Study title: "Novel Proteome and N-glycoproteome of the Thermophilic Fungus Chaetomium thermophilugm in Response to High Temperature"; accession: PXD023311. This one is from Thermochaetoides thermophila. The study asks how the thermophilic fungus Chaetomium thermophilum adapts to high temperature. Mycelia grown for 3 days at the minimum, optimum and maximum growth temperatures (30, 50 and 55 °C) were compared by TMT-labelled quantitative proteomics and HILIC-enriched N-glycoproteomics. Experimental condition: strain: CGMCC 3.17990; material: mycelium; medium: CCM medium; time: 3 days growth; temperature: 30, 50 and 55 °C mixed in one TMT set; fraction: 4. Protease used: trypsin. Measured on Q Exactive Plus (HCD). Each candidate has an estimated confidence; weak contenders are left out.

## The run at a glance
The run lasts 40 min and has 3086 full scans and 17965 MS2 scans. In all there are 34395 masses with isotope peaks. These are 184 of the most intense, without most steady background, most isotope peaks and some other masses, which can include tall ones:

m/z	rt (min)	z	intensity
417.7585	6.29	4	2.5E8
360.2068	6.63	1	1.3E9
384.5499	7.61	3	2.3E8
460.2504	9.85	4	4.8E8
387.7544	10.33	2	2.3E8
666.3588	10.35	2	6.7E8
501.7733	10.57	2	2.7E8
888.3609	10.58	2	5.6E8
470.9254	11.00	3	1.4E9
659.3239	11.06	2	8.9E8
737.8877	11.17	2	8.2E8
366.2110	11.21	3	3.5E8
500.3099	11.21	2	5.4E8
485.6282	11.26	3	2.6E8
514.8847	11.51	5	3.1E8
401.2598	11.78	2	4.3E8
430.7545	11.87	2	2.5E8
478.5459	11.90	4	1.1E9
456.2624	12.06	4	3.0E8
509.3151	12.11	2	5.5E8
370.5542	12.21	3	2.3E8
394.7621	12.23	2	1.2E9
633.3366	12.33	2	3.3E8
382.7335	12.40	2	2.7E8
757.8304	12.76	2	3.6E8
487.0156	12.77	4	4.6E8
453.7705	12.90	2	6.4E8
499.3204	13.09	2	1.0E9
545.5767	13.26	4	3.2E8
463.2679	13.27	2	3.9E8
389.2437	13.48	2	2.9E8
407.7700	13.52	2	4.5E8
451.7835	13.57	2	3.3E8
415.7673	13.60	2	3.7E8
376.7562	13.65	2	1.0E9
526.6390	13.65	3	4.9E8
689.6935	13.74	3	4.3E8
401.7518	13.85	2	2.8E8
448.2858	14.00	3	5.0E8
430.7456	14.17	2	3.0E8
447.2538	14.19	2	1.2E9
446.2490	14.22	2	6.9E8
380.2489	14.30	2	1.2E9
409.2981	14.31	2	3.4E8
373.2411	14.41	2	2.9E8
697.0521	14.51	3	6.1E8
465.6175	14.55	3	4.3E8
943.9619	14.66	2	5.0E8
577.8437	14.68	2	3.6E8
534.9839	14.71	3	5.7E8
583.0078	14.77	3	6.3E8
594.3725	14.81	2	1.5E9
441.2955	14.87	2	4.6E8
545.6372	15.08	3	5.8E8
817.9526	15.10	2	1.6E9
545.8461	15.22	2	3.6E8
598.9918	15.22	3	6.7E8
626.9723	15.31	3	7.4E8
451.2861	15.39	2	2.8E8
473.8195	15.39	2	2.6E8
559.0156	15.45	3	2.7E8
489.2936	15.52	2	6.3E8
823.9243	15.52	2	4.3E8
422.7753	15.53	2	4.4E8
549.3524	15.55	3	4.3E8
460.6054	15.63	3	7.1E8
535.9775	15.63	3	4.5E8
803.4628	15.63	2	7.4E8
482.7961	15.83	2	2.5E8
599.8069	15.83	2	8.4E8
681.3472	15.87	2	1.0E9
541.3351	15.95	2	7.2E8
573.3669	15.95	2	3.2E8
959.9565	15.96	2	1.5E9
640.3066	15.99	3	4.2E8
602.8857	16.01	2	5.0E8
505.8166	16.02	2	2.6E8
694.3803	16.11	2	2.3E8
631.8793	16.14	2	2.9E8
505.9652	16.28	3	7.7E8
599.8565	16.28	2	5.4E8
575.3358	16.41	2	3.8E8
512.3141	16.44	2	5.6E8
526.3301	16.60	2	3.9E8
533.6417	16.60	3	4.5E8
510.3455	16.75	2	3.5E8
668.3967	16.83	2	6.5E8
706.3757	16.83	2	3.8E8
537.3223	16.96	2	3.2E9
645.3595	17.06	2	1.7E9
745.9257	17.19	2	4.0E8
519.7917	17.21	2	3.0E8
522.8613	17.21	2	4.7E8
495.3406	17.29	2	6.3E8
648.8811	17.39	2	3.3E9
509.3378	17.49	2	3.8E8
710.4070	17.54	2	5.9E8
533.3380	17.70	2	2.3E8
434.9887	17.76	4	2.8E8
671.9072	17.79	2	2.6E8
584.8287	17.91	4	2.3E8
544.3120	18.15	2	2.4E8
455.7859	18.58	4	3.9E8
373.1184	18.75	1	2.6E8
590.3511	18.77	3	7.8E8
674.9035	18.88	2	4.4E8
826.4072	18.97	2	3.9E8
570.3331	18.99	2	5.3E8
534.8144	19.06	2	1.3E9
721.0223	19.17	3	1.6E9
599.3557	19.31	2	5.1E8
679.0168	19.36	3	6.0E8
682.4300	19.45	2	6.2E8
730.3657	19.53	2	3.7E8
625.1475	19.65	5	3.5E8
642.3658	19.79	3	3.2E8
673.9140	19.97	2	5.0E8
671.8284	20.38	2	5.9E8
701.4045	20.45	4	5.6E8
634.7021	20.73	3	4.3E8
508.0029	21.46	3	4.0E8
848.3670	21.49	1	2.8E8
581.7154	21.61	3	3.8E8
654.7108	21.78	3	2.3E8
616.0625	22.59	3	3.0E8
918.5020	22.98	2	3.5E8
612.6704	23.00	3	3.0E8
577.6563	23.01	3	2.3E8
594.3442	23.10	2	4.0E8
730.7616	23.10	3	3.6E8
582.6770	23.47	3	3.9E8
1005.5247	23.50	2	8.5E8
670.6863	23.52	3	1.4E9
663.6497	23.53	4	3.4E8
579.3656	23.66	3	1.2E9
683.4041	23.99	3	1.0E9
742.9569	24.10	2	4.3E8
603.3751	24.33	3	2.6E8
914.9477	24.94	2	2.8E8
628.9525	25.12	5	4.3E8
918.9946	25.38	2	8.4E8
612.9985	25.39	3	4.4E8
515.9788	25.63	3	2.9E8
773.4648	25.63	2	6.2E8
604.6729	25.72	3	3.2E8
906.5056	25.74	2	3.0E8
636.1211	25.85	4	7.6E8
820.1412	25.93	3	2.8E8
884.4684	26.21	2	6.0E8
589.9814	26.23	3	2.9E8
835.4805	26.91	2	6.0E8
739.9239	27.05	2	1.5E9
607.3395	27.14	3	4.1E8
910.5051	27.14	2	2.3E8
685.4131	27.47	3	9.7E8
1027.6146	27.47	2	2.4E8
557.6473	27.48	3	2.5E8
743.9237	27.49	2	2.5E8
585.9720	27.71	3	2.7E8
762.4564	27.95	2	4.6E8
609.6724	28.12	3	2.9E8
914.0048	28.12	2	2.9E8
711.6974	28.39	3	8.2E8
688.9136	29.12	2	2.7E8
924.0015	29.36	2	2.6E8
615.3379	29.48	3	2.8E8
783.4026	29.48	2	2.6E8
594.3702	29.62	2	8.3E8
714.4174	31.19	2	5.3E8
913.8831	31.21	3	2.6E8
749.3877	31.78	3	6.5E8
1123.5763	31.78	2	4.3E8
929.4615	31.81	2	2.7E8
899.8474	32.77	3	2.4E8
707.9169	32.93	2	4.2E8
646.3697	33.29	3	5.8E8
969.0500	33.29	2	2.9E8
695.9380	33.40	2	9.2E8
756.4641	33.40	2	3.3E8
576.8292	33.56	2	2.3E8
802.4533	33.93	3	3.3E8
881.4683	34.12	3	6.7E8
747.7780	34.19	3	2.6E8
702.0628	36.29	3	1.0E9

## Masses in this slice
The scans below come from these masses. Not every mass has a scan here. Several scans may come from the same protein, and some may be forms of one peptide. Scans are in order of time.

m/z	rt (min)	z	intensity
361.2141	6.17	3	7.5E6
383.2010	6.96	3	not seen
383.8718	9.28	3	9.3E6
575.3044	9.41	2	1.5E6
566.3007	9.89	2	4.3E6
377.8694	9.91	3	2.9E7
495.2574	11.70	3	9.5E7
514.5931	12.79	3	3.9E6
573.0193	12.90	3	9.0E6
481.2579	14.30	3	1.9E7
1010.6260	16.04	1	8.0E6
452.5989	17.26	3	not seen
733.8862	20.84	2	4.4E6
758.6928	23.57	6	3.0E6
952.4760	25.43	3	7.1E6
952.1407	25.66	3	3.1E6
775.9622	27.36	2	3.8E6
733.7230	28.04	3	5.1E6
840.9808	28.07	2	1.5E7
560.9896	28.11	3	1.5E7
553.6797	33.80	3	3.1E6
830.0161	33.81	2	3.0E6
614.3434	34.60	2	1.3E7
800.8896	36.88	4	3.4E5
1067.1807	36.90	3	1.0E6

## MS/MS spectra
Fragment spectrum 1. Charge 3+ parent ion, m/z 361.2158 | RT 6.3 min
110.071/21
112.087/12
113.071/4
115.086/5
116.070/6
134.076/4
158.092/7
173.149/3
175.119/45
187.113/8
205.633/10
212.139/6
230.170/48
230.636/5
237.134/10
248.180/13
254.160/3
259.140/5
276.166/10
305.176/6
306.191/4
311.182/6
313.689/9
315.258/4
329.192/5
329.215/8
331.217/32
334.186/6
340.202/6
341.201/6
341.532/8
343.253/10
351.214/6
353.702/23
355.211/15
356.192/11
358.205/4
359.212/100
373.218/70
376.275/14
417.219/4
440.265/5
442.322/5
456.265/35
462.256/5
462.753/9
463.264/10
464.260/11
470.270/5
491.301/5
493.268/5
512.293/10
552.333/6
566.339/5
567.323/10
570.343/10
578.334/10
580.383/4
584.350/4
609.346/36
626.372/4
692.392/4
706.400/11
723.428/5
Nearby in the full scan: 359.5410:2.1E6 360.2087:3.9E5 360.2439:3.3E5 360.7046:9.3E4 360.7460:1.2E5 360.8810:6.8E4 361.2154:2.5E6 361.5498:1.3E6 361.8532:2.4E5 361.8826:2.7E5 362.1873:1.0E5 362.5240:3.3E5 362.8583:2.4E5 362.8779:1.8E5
Peak identities: 175.119 is y1; 276.166 is y2; 373.218 is y3; 187.113 is y3(2+); 626.372 is y5; 313.689 is y5(2+); 723.428 is y6; 359.212 is b1; 456.265 is b2; 355.211 is b4(2+); 158.092 is y1-NH3; 259.140 is y2-NH3; 356.192 is y3-NH3; 512.293 is y4-NH3; 609.346 is y5-NH3; 305.176 is y5-NH3(2+); 706.400 is y6-NH3; 353.702 is y6-NH3(2+); 692.392 is b4-NH3; 331.217 is a1; 254.160 is internal-PR; 351.214 is internal-PPR; 112.087 is Imm-R-NH3; 230.170 is whole tag
Matches:
  [+229.1629]-EPPRPTR	almost certain, 98%

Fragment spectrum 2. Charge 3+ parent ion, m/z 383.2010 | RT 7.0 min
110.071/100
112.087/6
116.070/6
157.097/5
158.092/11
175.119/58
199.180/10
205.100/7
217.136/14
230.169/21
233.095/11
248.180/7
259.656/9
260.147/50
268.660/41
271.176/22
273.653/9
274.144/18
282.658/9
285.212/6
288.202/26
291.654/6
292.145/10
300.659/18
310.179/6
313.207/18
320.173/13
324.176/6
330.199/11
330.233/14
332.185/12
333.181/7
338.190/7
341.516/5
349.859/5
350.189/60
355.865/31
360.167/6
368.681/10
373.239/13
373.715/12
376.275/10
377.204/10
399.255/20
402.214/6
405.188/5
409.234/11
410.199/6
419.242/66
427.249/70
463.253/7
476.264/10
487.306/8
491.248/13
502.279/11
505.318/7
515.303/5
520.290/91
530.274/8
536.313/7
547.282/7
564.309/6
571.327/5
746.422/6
Peak identities: 175.119 is y1; 288.202 is y2; 419.242 is y3; 520.290 is y4; 377.204 is b1; 491.248 is b2; 158.092 is y1-NH3; 271.176 is y2-NH3; 402.214 is y3-NH3; 502.279 is y4-H2O; 320.173 is y5-H2O(2+); 427.249 is b2-CH4SO; 564.309 is b3-CH4SO; 463.253 is a2; 110.071 is Imm-H; 112.087 is Imm-R-NH3; 230.169 is whole tag
Matches:
  [+229.1629]-M[+15.9949]NHTMIR	almost certain, 99%

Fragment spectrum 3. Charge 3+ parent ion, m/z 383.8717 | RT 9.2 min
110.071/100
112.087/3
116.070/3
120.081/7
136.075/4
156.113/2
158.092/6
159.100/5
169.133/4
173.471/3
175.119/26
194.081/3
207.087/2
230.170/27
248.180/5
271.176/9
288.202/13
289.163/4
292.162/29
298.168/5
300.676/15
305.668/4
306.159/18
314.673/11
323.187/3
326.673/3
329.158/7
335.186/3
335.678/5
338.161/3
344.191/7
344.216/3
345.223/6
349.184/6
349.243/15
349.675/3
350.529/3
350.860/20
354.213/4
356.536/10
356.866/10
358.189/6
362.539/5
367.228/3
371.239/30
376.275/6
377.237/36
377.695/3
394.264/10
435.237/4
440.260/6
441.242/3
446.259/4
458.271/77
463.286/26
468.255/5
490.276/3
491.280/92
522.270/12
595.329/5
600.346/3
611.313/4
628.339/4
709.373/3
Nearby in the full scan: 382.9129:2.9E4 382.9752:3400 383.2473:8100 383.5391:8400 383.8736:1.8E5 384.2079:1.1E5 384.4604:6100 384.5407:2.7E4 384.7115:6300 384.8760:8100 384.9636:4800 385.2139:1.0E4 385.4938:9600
Peak identities: 175.119 is y1; 288.202 is y2; 435.237 is y3; 522.270 is y4; 377.237 is b1; 491.280 is b2; 628.339 is b3; 314.673 is b3(2+); 358.189 is b4(2+); 158.092 is y1-NH3; 271.176 is y2-NH3; 371.239 is y3-CH4SO; 458.271 is y4-CH4SO; 595.329 is y5-CH4SO; 709.373 is y6-CH4SO; 611.313 is b3-NH3; 305.668 is b3-H2O(2+); 306.159 is b3-NH3(2+); 349.184 is b4-H2O(2+); 349.675 is b4-NH3(2+); 349.243 is a1; 463.286 is a2; 600.346 is a3; 362.539 is prec-CH4SO(3+); 110.071 is Imm-H; 112.087 is Imm-R-NH3; 120.081 is Imm-F; 230.170 is whole tag
Matches:
  [+229.1629]-FNHSM[+15.9949]IR	almost certain, 99%

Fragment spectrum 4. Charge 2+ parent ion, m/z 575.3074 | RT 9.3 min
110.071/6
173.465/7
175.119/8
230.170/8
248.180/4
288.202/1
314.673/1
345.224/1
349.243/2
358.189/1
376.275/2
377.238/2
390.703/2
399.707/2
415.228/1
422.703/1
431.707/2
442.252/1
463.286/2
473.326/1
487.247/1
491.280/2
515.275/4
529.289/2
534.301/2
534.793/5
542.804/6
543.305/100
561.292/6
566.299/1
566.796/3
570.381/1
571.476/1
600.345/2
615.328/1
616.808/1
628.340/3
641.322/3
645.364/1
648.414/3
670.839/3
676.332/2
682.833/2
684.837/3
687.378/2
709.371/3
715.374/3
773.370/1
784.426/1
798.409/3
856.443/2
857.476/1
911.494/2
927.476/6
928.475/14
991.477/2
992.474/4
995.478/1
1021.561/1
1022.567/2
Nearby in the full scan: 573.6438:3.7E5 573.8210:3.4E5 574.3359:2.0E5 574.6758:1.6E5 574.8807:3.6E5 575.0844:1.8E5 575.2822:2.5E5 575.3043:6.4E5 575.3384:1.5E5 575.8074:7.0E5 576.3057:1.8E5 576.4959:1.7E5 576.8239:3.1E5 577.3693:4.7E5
The same neutral mass as scan 3, in a different charge state and at about the same time. Shared peaks include that scan's b1, b2, b3, b4(2+), y1 and y2.
Peak identities: 175.119 is y1; 288.202 is y2; 773.370 is y6; 377.238 is b1; 491.280 is b2; 628.340 is b3; 715.374 is b4; 358.189 is b4(2+); 431.707 is b5(2+); 641.322 is y5-H2O; 709.371 is y6-CH4SO; 798.409 is b5-CH4SO; 422.703 is b5-H2O(2+); 911.494 is b6-CH4SO; 349.243 is a1; 463.286 is a2; 600.345 is a3; 687.378 is a4; 543.305 is prec-CH4SO(2+); 566.299 is prec-H2O(2+); 566.796 is prec-NH3(2+); 110.071 is Imm-H; 230.170 is whole tag
Matches:
  [+229.1629]-FNHSM[+15.9949]IR	highly likely, 90%

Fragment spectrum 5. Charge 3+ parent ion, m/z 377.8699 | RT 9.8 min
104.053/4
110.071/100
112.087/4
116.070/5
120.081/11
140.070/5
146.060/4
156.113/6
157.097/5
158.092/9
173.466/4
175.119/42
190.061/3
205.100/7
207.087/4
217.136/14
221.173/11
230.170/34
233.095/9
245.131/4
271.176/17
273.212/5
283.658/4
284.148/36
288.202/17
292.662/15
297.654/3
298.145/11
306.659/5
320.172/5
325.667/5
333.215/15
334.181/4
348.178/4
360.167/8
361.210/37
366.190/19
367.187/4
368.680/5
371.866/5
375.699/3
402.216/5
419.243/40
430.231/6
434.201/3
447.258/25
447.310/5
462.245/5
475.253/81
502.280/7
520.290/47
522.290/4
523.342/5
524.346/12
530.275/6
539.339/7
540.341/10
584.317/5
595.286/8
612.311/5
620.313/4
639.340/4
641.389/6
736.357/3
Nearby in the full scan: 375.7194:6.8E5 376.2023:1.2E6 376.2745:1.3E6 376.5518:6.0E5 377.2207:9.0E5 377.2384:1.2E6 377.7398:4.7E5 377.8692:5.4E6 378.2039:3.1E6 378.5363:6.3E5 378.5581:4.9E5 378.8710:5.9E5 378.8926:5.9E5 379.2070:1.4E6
Compared with scan 2, this peptide measures about 15.99 Da lighter. Shared peaks include scan 2's y1, y2, y3 and y4. Shifted by that mass: scan 2's b1 to 361.210, b2 to 475.253.
Peak identities: 175.119 is y1; 288.202 is y2; 419.243 is y3; 520.290 is y4; 361.210 is b1; 475.253 is b2; 612.311 is b3; 306.659 is b3(2+); 158.092 is y1-NH3; 271.176 is y2-NH3; 402.216 is y3-NH3; 502.280 is y4-H2O; 639.340 is y5-H2O; 320.172 is y5-H2O(2+); 595.286 is b3-NH3; 297.654 is b3-H2O(2+); 298.145 is b3-NH3(2+); 348.178 is b4-H2O(2+); 333.215 is a1; 447.258 is a2; 584.317 is a3; 371.866 is prec-H2O(3+); 205.100 is internal-TM-CO; 217.136 is internal-MI-CO; 233.095 is internal-TM; 245.131 is internal-MI; 104.053 is Imm-M; 110.071 is Imm-H; 112.087 is Imm-R-NH3; 230.170 is whole tag
Matches:
  [+229.1629]-MNHTMIR	almost certain, 99%

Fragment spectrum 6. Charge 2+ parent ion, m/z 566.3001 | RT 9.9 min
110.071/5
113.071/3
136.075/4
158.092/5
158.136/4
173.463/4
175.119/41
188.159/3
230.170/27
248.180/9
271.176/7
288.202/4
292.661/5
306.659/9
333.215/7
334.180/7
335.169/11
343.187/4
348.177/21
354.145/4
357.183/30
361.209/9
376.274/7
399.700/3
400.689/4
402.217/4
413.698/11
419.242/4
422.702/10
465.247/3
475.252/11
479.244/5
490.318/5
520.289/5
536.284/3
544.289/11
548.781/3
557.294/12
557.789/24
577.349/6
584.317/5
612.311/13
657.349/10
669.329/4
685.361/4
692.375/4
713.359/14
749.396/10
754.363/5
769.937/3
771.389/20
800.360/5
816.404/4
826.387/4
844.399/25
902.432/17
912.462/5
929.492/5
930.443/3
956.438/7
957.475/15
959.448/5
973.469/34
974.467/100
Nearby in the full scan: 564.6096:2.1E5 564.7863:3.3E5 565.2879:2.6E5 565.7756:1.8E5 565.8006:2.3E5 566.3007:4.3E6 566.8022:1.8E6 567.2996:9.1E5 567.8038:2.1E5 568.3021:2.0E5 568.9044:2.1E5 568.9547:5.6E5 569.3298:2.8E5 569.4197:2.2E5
Same neutral mass as scan 5, at another charge and at about the same time. Recurring here: that scan's b1, b2, b3, y1, y2, y3 and y4.
Peak identities: 175.119 is y1; 288.202 is y2; 419.242 is y3; 520.289 is y4; 657.349 is y5; 771.389 is y6; 361.209 is b1; 475.252 is b2; 612.311 is b3; 713.359 is b4; 357.183 is b4(2+); 844.399 is b5; 422.702 is b5(2+); 957.475 is b6; 479.244 is b6(2+); 158.092 is y1-NH3; 271.176 is y2-NH3; 402.217 is y3-NH3; 754.363 is y6-NH3; 348.177 is b4-H2O(2+); 826.387 is b5-H2O; 413.698 is b5-H2O(2+); 333.215 is a1; 584.317 is a3; 685.361 is a4; 816.404 is a5; 929.492 is a6; 557.294 is prec-H2O(2+); 557.789 is prec-NH3(2+); 110.071 is Imm-H; 230.170 is whole tag
Matches:
  [+229.1629]-MNHTMIR	almost certain, 99%

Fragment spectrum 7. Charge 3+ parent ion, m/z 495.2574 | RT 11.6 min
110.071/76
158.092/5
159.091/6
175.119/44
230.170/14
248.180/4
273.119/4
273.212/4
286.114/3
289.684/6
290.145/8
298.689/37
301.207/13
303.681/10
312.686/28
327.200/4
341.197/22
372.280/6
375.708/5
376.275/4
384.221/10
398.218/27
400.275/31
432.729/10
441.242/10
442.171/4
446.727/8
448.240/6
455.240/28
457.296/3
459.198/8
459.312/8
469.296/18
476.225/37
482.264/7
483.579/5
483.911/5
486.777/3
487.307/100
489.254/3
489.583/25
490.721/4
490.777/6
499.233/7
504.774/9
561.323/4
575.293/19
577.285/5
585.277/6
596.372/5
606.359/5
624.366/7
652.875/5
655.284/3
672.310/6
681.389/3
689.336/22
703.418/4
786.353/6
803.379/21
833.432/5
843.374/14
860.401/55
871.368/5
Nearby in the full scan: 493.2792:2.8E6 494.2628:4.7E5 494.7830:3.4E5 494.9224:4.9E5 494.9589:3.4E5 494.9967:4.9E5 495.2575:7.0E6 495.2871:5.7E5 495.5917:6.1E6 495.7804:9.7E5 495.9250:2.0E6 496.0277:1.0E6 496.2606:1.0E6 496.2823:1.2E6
Peak identities: 175.119 is y1; 290.145 is y2; 476.225 is y3; 575.293 is y4; 689.336 is y5; 803.379 is y6; 860.401 is y7; 499.233 is y8(2+); 301.207 is b1; 400.275 is b2; 487.307 is b3; 624.366 is b4; 312.686 is b4(2+); 681.389 is b5; 341.197 is b5(2+); 398.218 is b6(2+); 455.240 is b7(2+); 504.774 is b8(2+); 158.092 is y1-NH3; 273.119 is y2-NH3; 459.198 is y3-NH3; 672.310 is y5-NH3; 786.353 is y6-NH3; 843.374 is y7-NH3; 490.721 is y8-NH3(2+); 469.296 is b3-H2O; 606.359 is b4-H2O; 303.681 is b4-H2O(2+); 446.727 is b7-NH3(2+); 273.212 is a1; 372.280 is a2; 459.312 is a3; 596.372 is a4; 489.254 is prec-H2O(3+); 489.583 is prec-NH3(3+); 286.114 is internal-GNN; 110.071 is Imm-H; 159.091 is Imm-W; 230.170 is whole tag
Matches:
  [+229.1629]-AVSHGNNVWDR	almost certain, 99%

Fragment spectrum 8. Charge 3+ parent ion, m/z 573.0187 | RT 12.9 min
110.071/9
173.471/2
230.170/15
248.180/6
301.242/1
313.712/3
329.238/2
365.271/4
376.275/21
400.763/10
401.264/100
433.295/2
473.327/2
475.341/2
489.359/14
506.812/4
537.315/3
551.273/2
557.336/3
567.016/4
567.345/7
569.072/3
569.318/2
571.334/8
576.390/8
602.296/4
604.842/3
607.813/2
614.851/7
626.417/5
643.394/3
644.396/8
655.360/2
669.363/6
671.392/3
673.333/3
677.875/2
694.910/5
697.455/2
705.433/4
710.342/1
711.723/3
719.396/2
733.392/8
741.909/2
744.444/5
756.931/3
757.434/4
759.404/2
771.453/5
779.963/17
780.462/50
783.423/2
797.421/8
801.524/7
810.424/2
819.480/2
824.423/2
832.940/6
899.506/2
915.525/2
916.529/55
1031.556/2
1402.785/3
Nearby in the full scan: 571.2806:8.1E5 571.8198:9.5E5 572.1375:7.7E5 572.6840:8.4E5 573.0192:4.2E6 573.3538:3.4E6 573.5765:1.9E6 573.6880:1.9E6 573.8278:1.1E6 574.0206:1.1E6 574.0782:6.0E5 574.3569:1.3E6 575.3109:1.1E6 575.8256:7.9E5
Peak identities: 376.275 is y1; 489.359 is y2; 576.390 is y3; 705.433 is y4; 819.480 is y5; 916.529 is y6; 1031.556 is y7; 694.910 is y8(2+); 329.238 is b1; 801.524 is b3; 401.264 is b3(2+); 506.812 is b5(2+); 571.334 is b6(2+); 614.851 is b7(2+); 671.392 is b8(2+); 899.506 is y6-NH3; 301.242 is a1; 567.016 is prec-H2O(3+); 567.345 is prec-NH3(3+); 230.170 is whole tag
Matches:
  [+229.1629]-VK[+229.1629]DPNESIK[+229.1629]	almost certain, 99%

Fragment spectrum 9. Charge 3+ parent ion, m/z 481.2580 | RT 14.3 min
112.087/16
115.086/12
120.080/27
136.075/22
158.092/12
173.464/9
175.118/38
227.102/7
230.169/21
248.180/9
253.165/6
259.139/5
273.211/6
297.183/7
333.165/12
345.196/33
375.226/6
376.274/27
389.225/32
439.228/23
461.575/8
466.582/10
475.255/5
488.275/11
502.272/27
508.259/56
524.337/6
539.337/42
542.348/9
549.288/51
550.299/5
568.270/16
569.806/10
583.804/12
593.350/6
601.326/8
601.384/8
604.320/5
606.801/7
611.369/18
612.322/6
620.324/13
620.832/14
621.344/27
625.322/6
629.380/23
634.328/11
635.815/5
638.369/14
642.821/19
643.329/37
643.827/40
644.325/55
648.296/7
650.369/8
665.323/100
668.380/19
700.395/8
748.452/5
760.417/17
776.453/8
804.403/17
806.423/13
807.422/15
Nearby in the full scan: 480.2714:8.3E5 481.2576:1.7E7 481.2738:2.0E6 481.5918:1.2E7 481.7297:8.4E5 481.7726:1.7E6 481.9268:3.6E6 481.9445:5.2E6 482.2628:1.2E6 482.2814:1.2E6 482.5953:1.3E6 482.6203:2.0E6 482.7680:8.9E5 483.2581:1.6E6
Peak identities: 175.118 is y1; 439.228 is y3; 568.270 is y4; 665.323 is y5; 333.165 is y5(2+); 549.288 is y8(2+); 345.196 is b1; 508.259 is b2; 621.344 is b3; 389.225 is b4(2+); 502.272 is b6(2+); 583.804 is b7(2+); 634.328 is b8(2+); 158.092 is y1-NH3; 259.139 is y2-NH3; 648.296 is y5-NH3; 804.403 is y6-NH3; 760.417 is b4-NH3; 625.322 is b8-H2O(2+); 593.350 is a3; 475.255 is prec-H2O(3+); 227.102 is internal-PE; 112.087 is Imm-R-NH3; 136.075 is Imm-Y; 230.169 is whole tag
Matches:
  [+229.1629]-DYLRPEYTR	almost certain, 99%

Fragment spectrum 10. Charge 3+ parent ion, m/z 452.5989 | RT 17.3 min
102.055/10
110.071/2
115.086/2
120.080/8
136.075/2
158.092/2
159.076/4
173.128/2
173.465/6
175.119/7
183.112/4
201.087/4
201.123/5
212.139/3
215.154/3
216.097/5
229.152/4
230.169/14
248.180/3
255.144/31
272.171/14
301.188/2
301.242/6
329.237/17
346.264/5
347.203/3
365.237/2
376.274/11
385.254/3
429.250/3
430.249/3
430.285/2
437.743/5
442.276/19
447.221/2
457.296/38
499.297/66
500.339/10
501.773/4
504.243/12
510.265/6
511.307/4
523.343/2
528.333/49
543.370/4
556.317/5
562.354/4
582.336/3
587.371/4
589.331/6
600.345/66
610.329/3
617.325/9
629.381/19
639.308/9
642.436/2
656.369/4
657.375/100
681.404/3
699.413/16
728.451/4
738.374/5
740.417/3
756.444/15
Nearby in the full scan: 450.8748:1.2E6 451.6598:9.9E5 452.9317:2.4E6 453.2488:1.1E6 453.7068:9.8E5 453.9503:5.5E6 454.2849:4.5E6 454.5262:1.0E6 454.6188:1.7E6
Peak identities: 175.119 is y1; 272.171 is y2; 385.254 is y3; 442.276 is y4; 499.297 is y5; 600.345 is y6; 699.413 is y7; 329.237 is b1; 457.296 is b2; 528.333 is b3; 657.375 is b4; 756.444 is b5; 158.092 is y1-NH3; 255.144 is y2-NH3; 582.336 is y6-H2O; 681.404 is y7-H2O; 511.307 is b3-NH3; 301.242 is a1; 500.339 is a3; 629.381 is a4; 728.451 is a5; 159.076 is internal-TG; 173.128 is internal-VT-CO; 183.112 is internal-VT-H2O; 201.087 is internal-AE; 201.123 is internal-VT; 216.097 is internal-TGG; 102.055 is Imm-E; 230.169 is whole tag
Matches:
  [+229.1629]-VQAEVTGGLPR	almost certain, 99%

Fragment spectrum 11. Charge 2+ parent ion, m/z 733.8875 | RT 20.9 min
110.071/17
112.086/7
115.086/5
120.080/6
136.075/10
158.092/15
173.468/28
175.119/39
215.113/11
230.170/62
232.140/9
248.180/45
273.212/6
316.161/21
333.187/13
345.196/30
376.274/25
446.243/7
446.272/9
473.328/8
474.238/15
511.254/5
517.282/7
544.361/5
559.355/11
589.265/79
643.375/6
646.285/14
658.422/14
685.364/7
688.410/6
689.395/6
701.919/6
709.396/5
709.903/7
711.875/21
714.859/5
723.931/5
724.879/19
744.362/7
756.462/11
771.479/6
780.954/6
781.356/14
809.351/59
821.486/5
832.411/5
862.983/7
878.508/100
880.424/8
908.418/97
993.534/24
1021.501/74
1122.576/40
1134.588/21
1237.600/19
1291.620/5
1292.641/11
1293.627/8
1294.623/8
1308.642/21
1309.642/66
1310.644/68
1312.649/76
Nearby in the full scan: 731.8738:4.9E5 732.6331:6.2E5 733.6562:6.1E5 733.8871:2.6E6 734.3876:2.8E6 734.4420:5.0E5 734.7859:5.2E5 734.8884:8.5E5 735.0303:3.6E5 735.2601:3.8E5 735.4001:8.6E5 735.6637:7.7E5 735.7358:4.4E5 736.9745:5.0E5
Peak identities: 175.119 is y1; 232.140 is y2; 333.187 is y3; 446.272 is y4; 559.355 is y5; 658.422 is y6; 821.486 is y7; 878.508 is y8; 993.534 is y9; 1122.576 is y10; 345.196 is b1; 474.238 is b2; 589.265 is b3; 646.285 is b4; 809.351 is b5; 908.418 is b6; 1021.501 is b7; 1134.588 is b8; 158.092 is y1-NH3; 215.113 is y2-NH3; 316.161 is y3-NH3; 446.243 is a2; 781.356 is a5; 880.424 is a6; 724.879 is prec-H2O(2+); 112.086 is Imm-R-NH3; 136.075 is Imm-Y; 230.170 is whole tag
Matches:
  [+229.1629]-DEDGYVIITGR	almost certain, 99%

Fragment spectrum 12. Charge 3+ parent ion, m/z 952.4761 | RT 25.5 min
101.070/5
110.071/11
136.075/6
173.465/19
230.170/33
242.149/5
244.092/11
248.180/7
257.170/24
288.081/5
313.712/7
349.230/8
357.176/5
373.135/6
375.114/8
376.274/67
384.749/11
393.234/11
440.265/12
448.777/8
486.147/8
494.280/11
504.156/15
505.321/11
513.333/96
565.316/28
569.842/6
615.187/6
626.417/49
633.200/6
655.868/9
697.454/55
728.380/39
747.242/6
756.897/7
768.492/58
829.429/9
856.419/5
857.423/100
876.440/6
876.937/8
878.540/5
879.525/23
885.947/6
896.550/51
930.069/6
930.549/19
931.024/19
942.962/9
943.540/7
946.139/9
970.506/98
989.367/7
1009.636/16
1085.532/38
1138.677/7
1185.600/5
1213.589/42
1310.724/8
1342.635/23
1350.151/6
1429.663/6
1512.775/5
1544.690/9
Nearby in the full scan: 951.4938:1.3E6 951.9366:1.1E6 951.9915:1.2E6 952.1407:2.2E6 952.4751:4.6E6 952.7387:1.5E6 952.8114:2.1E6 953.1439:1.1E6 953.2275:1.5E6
Peak identities: 376.274 is y1; 513.333 is y2; 257.170 is y2(2+); 626.417 is y3; 313.712 is y3(2+); 697.454 is y4; 349.230 is y4(2+); 768.492 is y5; 384.749 is y5(2+); 896.550 is y6; 448.777 is y6(2+); 1009.636 is y7; 505.321 is y7(2+); 1138.677 is y8; 569.842 is y8(2+); 1310.724 is y10; 655.868 is y10(2+); 1512.775 is y12; 756.897 is y12(2+); 942.962 is y15(2+); 393.234 is b1; 494.280 is b2; 565.316 is b3; 728.380 is b4; 857.423 is b5; 970.506 is b6; 1085.532 is b7; 1213.589 is b8; 1342.635 is b9; 1429.663 is b10; 1544.690 is b11; 879.525 is y6-NH3; 440.265 is y6-NH3(2+); 876.440 is y14-H2O(2+); 876.937 is y14-NH3(2+); 829.429 is a5; 1185.600 is a8; 946.139 is prec-H2O(3+); 242.149 is internal-IQ; 244.092 is internal-N[+0.9840]Q; 288.081 is internal-DGD; 357.176 is internal-LN[+0.9840]Q; 373.135 is internal-N[+0.9840]QE; 375.114 is internal-SDGD; 101.070 is Imm-Q; 110.071 is Imm-H; 136.075 is Imm-Y; 230.170 is whole tag
Matches:
  [+229.1629]-YTAYELN[+0.9840]QESDGDEIQAALHK[+229.1629] with an M+1 precursor	highly likely, 85%

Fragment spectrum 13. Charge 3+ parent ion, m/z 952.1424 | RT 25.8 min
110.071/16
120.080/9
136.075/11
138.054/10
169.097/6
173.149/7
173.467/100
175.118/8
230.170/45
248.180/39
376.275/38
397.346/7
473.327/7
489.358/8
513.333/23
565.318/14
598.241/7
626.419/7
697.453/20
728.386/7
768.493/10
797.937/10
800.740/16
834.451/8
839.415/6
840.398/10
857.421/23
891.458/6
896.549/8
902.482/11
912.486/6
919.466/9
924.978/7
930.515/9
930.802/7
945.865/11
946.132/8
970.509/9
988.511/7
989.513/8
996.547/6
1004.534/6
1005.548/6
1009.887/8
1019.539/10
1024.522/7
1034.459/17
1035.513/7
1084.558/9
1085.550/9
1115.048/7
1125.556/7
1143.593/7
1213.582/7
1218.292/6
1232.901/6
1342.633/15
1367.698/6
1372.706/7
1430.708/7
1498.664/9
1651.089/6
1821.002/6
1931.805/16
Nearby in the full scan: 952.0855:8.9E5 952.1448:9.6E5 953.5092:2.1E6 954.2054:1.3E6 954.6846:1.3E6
Peak identities: 376.275 is y1; 513.333 is y2; 626.419 is y3; 697.453 is y4; 768.493 is y5; 896.549 is y6; 565.318 is b3; 728.386 is b4; 857.421 is b5; 970.509 is b6; 1213.582 is b8; 1342.633 is b9; 839.415 is b5-H2O; 946.132 is prec-H2O(3+); 110.071 is Imm-H; 136.075 is Imm-Y; 230.170 is whole tag
Matches:
  [+229.1629]-YTAYELN[+0.9840]QESDGDEIQAALHK[+229.1629]	about even, 55%
  [+229.1629]-YTAYELNQ[+0.9840]ESDGDEIQAALHK[+229.1629]	about even, 40%
The site of the modification is ambiguous.

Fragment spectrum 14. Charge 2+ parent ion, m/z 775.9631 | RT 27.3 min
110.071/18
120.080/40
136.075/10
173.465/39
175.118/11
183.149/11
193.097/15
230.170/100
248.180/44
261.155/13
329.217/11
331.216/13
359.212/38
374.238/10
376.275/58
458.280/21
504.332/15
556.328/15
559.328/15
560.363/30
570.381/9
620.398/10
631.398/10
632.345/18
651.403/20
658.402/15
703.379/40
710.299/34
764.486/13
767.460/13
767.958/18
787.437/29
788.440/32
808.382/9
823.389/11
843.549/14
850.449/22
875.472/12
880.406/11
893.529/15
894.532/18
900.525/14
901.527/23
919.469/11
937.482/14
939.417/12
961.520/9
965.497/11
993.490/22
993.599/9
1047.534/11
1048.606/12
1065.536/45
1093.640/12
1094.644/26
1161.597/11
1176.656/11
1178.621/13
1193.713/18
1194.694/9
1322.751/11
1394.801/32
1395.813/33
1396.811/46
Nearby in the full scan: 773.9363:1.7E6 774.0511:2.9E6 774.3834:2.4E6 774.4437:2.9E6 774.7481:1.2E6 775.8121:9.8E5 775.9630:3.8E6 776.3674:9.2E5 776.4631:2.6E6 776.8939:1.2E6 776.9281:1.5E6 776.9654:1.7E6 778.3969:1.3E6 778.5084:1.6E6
Peak identities: 376.275 is y1; 504.332 is y2; 651.403 is y3; 764.486 is y4; 893.529 is y5; 1093.640 is y7; 359.212 is b1; 458.280 is b2; 559.328 is b3; 658.402 is b4; 787.437 is b5; 900.525 is b6; 374.238 is y4-NH3(2+); 331.216 is a1; 120.080 is Imm-F; 230.170 is whole tag
Matches:
  [+229.1629]-EVTVELFQK[+229.1629]	almost certain, 99%

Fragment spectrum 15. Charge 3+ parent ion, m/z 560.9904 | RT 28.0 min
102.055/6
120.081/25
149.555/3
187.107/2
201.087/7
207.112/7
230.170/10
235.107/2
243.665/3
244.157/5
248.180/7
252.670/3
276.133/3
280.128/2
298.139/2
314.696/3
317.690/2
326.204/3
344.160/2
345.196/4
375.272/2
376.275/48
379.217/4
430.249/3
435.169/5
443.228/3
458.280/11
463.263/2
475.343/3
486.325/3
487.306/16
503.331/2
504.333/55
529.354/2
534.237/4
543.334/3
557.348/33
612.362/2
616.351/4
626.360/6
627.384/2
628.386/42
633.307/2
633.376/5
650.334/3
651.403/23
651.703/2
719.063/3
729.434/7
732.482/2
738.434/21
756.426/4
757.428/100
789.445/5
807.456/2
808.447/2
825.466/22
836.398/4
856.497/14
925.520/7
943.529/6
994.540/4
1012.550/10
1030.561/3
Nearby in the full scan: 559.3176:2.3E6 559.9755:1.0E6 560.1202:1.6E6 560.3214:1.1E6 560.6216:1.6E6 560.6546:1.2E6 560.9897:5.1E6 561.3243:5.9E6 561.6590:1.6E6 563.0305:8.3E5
Peak identities: 376.275 is y1; 504.333 is y2; 252.670 is y2(2+); 651.403 is y3; 326.204 is y3(2+); 738.434 is y4; 825.466 is y5; 345.196 is b1; 458.280 is b2; 557.348 is b3; 628.386 is b4; 757.428 is b5; 856.497 is b6; 943.529 is b7; 1030.561 is b8; 486.325 is y2-H2O; 487.306 is y2-NH3; 244.157 is y2-NH3(2+); 317.690 is y3-NH3(2+); 807.456 is y5-H2O; 925.520 is b7-H2O; 1012.550 is b8-H2O; 529.354 is a3; 729.434 is a5; 187.107 is internal-VS; 201.087 is internal-AE; 207.112 is internal-SF-CO; 235.107 is internal-SF; 276.133 is internal-FQ; 102.055 is Imm-E; 120.081 is Imm-F; 230.170 is whole tag
Matches:
  [+229.1629]-DLVAEVSSFQK[+229.1629]	almost certain, 99%

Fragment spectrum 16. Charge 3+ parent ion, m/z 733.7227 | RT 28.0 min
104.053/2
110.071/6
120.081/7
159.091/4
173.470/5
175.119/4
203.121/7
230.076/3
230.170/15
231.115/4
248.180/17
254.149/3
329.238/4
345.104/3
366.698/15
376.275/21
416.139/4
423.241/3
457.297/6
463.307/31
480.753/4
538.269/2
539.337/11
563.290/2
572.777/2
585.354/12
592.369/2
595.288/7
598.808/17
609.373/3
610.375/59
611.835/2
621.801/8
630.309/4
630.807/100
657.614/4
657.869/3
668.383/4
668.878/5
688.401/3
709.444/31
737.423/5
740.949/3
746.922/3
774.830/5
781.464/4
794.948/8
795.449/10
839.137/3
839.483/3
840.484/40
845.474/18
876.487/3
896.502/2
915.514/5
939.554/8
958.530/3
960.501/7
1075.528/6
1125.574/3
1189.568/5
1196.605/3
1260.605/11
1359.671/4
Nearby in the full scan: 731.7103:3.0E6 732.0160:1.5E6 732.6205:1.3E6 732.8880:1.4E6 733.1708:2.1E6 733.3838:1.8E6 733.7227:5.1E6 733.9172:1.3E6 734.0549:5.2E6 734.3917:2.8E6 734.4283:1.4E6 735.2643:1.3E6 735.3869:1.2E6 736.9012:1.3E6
Peak identities: 376.275 is y1; 463.307 is y2; 610.375 is y3; 709.444 is y4; 840.484 is y5; 939.554 is y6; 329.238 is b1; 457.297 is b2; 585.354 is b3; 845.474 is b5; 960.501 is b6; 1075.528 is b7; 1189.568 is b8; 1260.605 is b9; 1359.671 is b10; 592.369 is y3-H2O; 896.502 is b6-CH4SO; 1125.574 is b8-CH4SO; 1196.605 is b9-CH4SO; 203.121 is internal-VM-CO; 230.076 is internal-DN; 231.115 is internal-VM; 345.104 is internal-DDN; 416.139 is internal-DDNA; 104.053 is Imm-M; 120.081 is Imm-F; 230.170 is whole tag
Matches:
  [+229.1629]-VQQM[+15.9949]IDDNAVMVFSK[+229.1629]	almost certain, 99%

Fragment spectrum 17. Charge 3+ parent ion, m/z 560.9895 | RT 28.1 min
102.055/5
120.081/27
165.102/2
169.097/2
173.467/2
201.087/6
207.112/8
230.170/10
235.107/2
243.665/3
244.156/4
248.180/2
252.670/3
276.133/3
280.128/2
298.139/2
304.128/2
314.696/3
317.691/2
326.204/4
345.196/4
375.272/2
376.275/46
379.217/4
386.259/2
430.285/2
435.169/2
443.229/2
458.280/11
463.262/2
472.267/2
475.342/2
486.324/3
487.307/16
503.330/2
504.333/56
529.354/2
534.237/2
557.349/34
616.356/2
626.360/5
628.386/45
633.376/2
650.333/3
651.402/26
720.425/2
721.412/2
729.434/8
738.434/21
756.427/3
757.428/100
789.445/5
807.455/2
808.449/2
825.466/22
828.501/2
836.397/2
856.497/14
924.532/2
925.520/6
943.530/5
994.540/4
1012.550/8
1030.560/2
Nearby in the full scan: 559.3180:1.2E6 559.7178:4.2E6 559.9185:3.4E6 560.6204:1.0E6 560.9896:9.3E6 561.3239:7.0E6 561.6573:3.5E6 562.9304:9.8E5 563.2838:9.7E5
Same precursor as scan 15 and at about the same time. The peaks in common include that scan's b8, y1, y2, y2(2+), y3, y3(2+), y4 and y5.
Peak identities: 376.275 is y1; 504.333 is y2; 252.670 is y2(2+); 651.402 is y3; 326.204 is y3(2+); 738.434 is y4; 825.466 is y5; 924.532 is y6; 345.196 is b1; 458.280 is b2; 557.349 is b3; 628.386 is b4; 757.428 is b5; 856.497 is b6; 943.530 is b7; 1030.560 is b8; 486.324 is y2-H2O; 487.307 is y2-NH3; 244.156 is y2-NH3(2+); 317.691 is y3-NH3(2+); 720.425 is y4-H2O; 721.412 is y4-NH3; 807.455 is y5-H2O; 925.520 is b7-H2O; 1012.550 is b8-H2O; 430.285 is a2; 529.354 is a3; 729.434 is a5; 828.501 is a6; 201.087 is internal-AE; 207.112 is internal-SF-CO; 235.107 is internal-SF; 276.133 is internal-FQ; 102.055 is Imm-E; 120.081 is Imm-F; 230.170 is whole tag
Matches:
  [+229.1629]-DLVAEVSSFQK[+229.1629]	almost certain, 99%

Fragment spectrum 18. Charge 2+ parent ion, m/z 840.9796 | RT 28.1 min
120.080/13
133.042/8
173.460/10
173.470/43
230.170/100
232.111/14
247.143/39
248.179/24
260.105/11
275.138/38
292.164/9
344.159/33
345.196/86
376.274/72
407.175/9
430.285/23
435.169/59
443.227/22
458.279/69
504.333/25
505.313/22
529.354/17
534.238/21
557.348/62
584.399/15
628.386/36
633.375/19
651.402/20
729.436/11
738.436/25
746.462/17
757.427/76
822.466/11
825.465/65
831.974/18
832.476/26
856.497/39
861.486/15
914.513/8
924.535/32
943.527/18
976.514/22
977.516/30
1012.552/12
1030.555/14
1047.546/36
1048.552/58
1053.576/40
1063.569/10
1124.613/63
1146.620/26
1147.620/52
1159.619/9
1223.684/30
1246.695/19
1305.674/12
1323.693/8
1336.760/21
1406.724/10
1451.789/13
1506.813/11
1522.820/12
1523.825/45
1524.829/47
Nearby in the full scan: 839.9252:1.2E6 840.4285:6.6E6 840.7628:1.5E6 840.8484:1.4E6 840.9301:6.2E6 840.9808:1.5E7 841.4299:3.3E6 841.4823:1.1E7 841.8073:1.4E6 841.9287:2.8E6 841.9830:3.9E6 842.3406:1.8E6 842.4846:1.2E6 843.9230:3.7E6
The same neutral mass as scan 17, in a different charge state and at about the same time. Shared peaks include scan 17's b7, b8, y1, y2, y3, y4, y5 and y6.
Peak identities: 376.274 is y1; 504.333 is y2; 651.402 is y3; 738.436 is y4; 825.465 is y5; 924.535 is y6; 1053.576 is y7; 1124.613 is y8; 1223.684 is y9; 1336.760 is y10; 345.196 is b1; 458.279 is b2; 557.348 is b3; 628.386 is b4; 757.427 is b5; 856.497 is b6; 943.527 is b7; 1030.555 is b8; 1305.674 is b10; 1012.552 is b8-H2O; 1159.619 is b9-H2O; 430.285 is a2; 529.354 is a3; 729.436 is a5; 831.974 is prec-H2O(2+); 832.476 is prec-NH3(2+); 120.080 is Imm-F; 230.170 is whole tag
Matches:
  [+229.1629]-DLVAEVSSFQK[+229.1629]	almost certain, 99%

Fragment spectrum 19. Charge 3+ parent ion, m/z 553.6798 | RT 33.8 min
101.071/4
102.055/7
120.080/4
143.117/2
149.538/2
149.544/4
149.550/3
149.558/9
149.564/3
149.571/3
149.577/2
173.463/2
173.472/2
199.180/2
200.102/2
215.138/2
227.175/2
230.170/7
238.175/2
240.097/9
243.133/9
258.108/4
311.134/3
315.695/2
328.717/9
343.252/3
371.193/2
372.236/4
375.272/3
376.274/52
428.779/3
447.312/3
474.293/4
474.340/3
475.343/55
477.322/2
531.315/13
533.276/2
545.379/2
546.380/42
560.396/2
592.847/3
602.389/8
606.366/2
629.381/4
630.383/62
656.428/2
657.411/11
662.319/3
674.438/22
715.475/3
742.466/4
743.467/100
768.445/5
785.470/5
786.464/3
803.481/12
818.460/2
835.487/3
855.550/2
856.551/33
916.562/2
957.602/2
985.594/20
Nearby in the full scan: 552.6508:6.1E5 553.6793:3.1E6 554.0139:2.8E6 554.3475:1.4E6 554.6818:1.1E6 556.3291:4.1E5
Peak identities: 376.274 is y1; 475.343 is y2; 238.175 is y2(2+); 546.380 is y3; 674.438 is y4; 803.481 is y5; 916.562 is y6; 343.252 is b1; 474.293 is b2; 531.315 is b3; 630.383 is b4; 743.467 is b5; 856.551 is b6; 985.594 is b7; 656.428 is y4-H2O; 657.411 is y4-NH3; 785.470 is y5-H2O; 602.389 is a4; 715.475 is a5; 957.602 is a7; 199.180 is internal-LL-CO; 200.102 is internal-QA; 215.138 is internal-LE-CO; 227.175 is internal-LL; 240.097 is internal-EQ-H2O; 243.133 is internal-LE; 258.108 is internal-EQ; 371.193 is internal-LEQ; 101.071 is Imm-Q; 102.055 is Imm-E; 230.170 is whole tag
Matches:
  [+229.1629]-LMGVLLEQAVK[+229.1629]	almost certain, 99%

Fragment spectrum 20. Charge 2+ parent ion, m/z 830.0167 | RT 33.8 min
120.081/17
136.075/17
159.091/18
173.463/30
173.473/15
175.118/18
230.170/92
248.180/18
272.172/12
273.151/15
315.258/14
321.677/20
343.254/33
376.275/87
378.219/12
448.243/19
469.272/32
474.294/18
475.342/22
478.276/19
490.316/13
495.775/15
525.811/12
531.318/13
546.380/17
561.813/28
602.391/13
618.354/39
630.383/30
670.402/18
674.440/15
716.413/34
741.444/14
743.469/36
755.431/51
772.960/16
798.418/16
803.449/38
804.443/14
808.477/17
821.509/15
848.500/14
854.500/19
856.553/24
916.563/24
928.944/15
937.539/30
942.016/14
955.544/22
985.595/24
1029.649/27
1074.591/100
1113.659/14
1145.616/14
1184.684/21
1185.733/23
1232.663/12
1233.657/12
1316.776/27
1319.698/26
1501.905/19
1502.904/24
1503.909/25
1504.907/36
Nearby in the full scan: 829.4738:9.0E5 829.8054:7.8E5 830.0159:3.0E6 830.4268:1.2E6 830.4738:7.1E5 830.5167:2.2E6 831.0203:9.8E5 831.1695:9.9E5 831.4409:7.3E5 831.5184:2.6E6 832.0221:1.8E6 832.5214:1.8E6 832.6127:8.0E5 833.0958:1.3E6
Same neutral mass as scan 19, in a different charge state and at about the same time. Recurring here: scan 19's b5, b6, b7, y1, y2, y3, y4 and y6.
Peak identities: 376.275 is y1; 475.342 is y2; 546.380 is y3; 674.440 is y4; 916.563 is y6; 1029.649 is y7; 1185.733 is y9; 1316.776 is y10; 343.254 is b1; 474.294 is b2; 531.318 is b3; 630.383 is b4; 743.469 is b5; 856.553 is b6; 985.595 is b7; 1113.659 is b8; 1184.684 is b9; 315.258 is a1; 602.391 is a4; 821.509 is prec-NH3(2+); 230.170 is whole tag
Matches:
  [+229.1629]-LMGVLLEQAVK[+229.1629]	almost certain, 99%
Probably co-isolated: [+229.1629]-M[+15.9949]APPLVTLVSSAPEVQYVALR (3+), giving 175.118 is y1; 448.243 is b2; 755.431 is b5; 848.500 is y7; 854.500 is b6; 955.544 is b7; 1074.591 is y9; 1232.663 is y11; 1319.698 is y12

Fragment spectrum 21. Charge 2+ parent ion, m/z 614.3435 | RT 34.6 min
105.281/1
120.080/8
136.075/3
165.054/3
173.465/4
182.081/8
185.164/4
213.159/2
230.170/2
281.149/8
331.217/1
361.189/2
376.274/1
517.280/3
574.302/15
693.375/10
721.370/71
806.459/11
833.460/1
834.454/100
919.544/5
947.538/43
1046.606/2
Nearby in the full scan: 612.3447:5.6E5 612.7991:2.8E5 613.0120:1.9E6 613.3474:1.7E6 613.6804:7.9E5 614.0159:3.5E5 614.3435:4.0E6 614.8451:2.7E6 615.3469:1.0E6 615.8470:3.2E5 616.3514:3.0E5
Peak identities: 182.081 is y1; 281.149 is y2; 331.217 is b1; 517.280 is b3; 574.302 is b4; 721.370 is b5; 834.454 is b6; 947.538 is b7; 1046.606 is b8; 693.375 is a5; 806.459 is a6; 919.544 is a7; 185.164 is internal-LV-CO; 213.159 is internal-LV; 120.080 is Imm-F; 136.075 is Imm-Y; 230.170 is whole tag
Matches:
  [+229.1629]-TGEGFLLVY	almost certain, 99%

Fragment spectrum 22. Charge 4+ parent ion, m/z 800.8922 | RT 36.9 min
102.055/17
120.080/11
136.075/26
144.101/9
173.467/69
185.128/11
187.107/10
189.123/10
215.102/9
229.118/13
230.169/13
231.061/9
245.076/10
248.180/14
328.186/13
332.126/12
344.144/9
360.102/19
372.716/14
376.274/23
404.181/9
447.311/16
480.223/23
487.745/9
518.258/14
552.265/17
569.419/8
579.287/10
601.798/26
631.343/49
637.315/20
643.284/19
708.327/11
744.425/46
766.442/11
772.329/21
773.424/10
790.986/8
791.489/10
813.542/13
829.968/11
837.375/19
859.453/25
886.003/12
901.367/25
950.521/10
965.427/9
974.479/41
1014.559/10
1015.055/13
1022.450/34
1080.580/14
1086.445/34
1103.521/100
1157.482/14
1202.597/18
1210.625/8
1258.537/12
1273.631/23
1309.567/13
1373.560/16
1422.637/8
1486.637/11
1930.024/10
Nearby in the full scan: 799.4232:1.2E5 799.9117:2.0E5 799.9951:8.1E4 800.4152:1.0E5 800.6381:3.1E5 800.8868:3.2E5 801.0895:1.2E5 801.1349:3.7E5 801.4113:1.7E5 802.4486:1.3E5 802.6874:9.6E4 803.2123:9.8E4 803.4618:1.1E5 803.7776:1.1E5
Peak identities: 480.223 is y4; 643.284 is y5; 772.329 is y6; 901.367 is y7; 1086.445 is y9; 1157.482 is y10; 1258.537 is y11; 1373.560 is y12; 1486.637 is y13; 518.258 is b2; 631.343 is b3; 744.425 is b4; 859.453 is b5; 974.479 is b6; 1103.521 is b7; 1202.597 is b8; 1273.631 is b9; 579.287 is y5-CH4SO; 708.327 is y6-CH4SO; 837.375 is y7-CH4SO; 965.427 is y8-CH4SO; 1022.450 is y9-CH4SO; 1309.567 is y12-CH4SO; 1422.637 is y13-CH4SO; 185.128 is internal-AL; 187.107 is internal-DV-CO; 215.102 is internal-DV; 229.118 is internal-ID; 231.061 is internal-DD; 245.076 is internal-DE; 328.186 is internal-LDV; 344.144 is internal-IDD; 360.102 is internal-DDE; 102.055 is Imm-E; 136.075 is Imm-Y; 230.169 is whole tag
Matches:
  [+229.1629]-QC[+57.0215]IIDDEVALLDVLDTAGQEEYSAM[+15.9949]R with an M+1 precursor	almost certain, 98%

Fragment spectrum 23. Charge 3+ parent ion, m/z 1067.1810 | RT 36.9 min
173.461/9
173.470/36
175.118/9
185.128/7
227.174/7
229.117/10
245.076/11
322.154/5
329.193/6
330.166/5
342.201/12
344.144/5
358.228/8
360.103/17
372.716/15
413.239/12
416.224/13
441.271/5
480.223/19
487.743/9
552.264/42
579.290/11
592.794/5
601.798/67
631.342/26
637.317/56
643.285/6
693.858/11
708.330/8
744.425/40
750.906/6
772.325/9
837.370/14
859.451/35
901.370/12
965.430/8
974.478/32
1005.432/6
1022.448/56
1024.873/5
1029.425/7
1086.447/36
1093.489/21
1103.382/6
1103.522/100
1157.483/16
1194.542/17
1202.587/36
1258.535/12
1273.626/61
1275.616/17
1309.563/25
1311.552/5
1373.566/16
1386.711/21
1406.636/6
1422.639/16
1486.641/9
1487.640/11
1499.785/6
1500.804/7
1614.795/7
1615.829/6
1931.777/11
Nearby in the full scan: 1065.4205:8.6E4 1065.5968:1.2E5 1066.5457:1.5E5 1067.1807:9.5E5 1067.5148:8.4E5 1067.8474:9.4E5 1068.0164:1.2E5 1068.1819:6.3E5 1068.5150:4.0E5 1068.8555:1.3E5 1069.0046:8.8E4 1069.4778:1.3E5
Peak identities: 175.118 is y1; 322.154 is y2; 480.223 is y4; 643.285 is y5; 772.325 is y6; 901.370 is y7; 1029.425 is y8; 1086.447 is y9; 1157.483 is y10; 1258.535 is y11; 1373.566 is y12; 1486.641 is y13; 358.228 is b1; 631.342 is b3; 744.425 is b4; 859.451 is b5; 974.478 is b6; 1103.522 is b7; 1202.587 is b8; 1273.626 is b9; 1386.711 is b10; 1499.785 is b11; 329.193 is y3-CH4SO; 416.224 is y4-CH4SO; 579.290 is y5-CH4SO; 708.330 is y6-CH4SO; 837.370 is y7-CH4SO; 965.430 is y8-CH4SO; 1022.448 is y9-CH4SO; 1093.489 is y10-CH4SO; 1194.542 is y11-CH4SO; 1309.563 is y12-CH4SO; 1422.639 is y13-CH4SO; 185.128 is internal-AL; 227.174 is internal-II; 229.117 is internal-ID; 245.076 is internal-DE; 330.166 is internal-LDT; 342.201 is internal-IID; 344.144 is internal-IDD; 360.103 is internal-DDE; 413.239 is internal-EVAL; 441.271 is internal-LLDV; 1487.640 is y13+i
Matches:
  [+229.1629]-QC[+57.0215]IIDDEVALLDVLDTAGQEEYSAM[+15.9949]R	almost certain, 99%

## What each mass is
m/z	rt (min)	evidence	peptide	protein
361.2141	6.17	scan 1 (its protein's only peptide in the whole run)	[+229.1629]-EPPRPTR	DNA damage-binding protein CMR1 (G0SB86) (rests on one peptide)
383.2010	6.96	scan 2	[+229.1629]-M[+15.9949]NHTMIR	Lactoylglutathione lyase (G0SAR3)
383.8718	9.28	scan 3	[+229.1629]-FNHSM[+15.9949]IR	Lactoylglutathione lyase (G0SAR3)
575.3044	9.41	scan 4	[+229.1629]-FNHSM[+15.9949]IR	Lactoylglutathione lyase (G0SAR3)
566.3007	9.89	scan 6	[+229.1629]-MNHTMIR	Lactoylglutathione lyase (G0SAR3)
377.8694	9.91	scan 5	[+229.1629]-MNHTMIR	Lactoylglutathione lyase (G0SAR3)
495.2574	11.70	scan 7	[+229.1629]-AVSHGNNVWDR	Lactoylglutathione lyase (G0SAR3)
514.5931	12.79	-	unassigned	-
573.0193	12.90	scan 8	[+229.1629]-VK[+229.1629]DPNESIK[+229.1629]	Lactoylglutathione lyase (G0SAR3)
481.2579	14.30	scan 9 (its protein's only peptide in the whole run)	[+229.1629]-DYLRPEYTR	Ribose-5-phosphate isomerase (G0S4N8) (rests on one peptide)
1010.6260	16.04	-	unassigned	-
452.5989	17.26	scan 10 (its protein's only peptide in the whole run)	[+229.1629]-VQAEVTGGLPR	Ribosomal protein s17 (G0S1K4) (rests on one peptide)
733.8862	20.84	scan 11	[+229.1629]-DEDGYVIITGR	Coenzyme A synthetase-like protein (G0SEG5)
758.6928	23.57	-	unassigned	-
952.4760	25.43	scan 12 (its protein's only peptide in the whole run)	[+229.1629]-YTAYELN[+0.9840]QESDGDEIQAALHK[+229.1629] with an M+1 precursor	Glutaredoxin domain-containing protein (G0SH63) (rests on one peptide)
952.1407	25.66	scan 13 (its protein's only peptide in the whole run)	[+229.1629]-YTAYELN[+0.9840]QESDGDEIQAALHK[+229.1629] (site uncertain)	Glutaredoxin domain-containing protein (G0SH63) (rests on one peptide)
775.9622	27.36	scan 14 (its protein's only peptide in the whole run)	[+229.1629]-EVTVELFQK[+229.1629]	Chromosome disjunction protein 3 (G0SEX3) (rests on one peptide)
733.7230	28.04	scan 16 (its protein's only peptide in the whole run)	[+229.1629]-VQQM[+15.9949]IDDNAVMVFSK[+229.1629]	Glutaredoxin domain-containing protein (G0SH63) (rests on one peptide)
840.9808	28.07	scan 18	[+229.1629]-DLVAEVSSFQK[+229.1629]	Coenzyme A synthetase-like protein (G0SEG5)
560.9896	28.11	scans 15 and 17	[+229.1629]-DLVAEVSSFQK[+229.1629]	Coenzyme A synthetase-like protein (G0SEG5)
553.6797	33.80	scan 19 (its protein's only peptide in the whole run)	[+229.1629]-LMGVLLEQAVK[+229.1629]	Uncharacterized protein (G0RYM6) (rests on one peptide)
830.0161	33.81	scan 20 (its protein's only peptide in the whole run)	[+229.1629]-LMGVLLEQAVK[+229.1629]	Uncharacterized protein (G0RYM6) (rests on one peptide)
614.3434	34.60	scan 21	[+229.1629]-TGEGFLLVY	Ras-like protein (G0S3W0)
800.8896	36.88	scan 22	[+229.1629]-QC[+57.0215]IIDDEVALLDVLDTAGQEEYSAM[+15.9949]R with an M+1 precursor	Ras-like protein (G0S3W0)
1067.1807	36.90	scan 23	[+229.1629]-QC[+57.0215]IIDDEVALLDVLDTAGQEEYSAM[+15.9949]R	Ras-like protein (G0S3W0)

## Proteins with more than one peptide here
- Scans 2, 3, 4, 5, 6, 7 and 8: 4 peptides of Lactoylglutathione lyase (CTHT_0043200, G0SAR3, Chaetomium thermophilum). These scans cover residues 12-27, 59-69 and 171-177 of its 325 residues.
- Scans 11, 15, 17 and 18: 2 peptides of Coenzyme A synthetase-like protein (CTHT_0063670, G0SEG5, Chaetomium thermophilum). These scans cover residues 31-41 and 394-404 of its 514 residues.
- Scans 12, 13 and 16: 2 peptides of Glutaredoxin domain-containing protein (CTHT_0068860, G0SH63, Chaetomium thermophilum). These scans cover residues 8-22 and 42-62 of its 108 residues.
- Scans 21, 22 and 23: 2 peptides of Ras-like protein (CTHT_0039070, G0S3W0, Chaetomium thermophilum). These scans cover residues 48-73 and 79-87 of its 214 residues.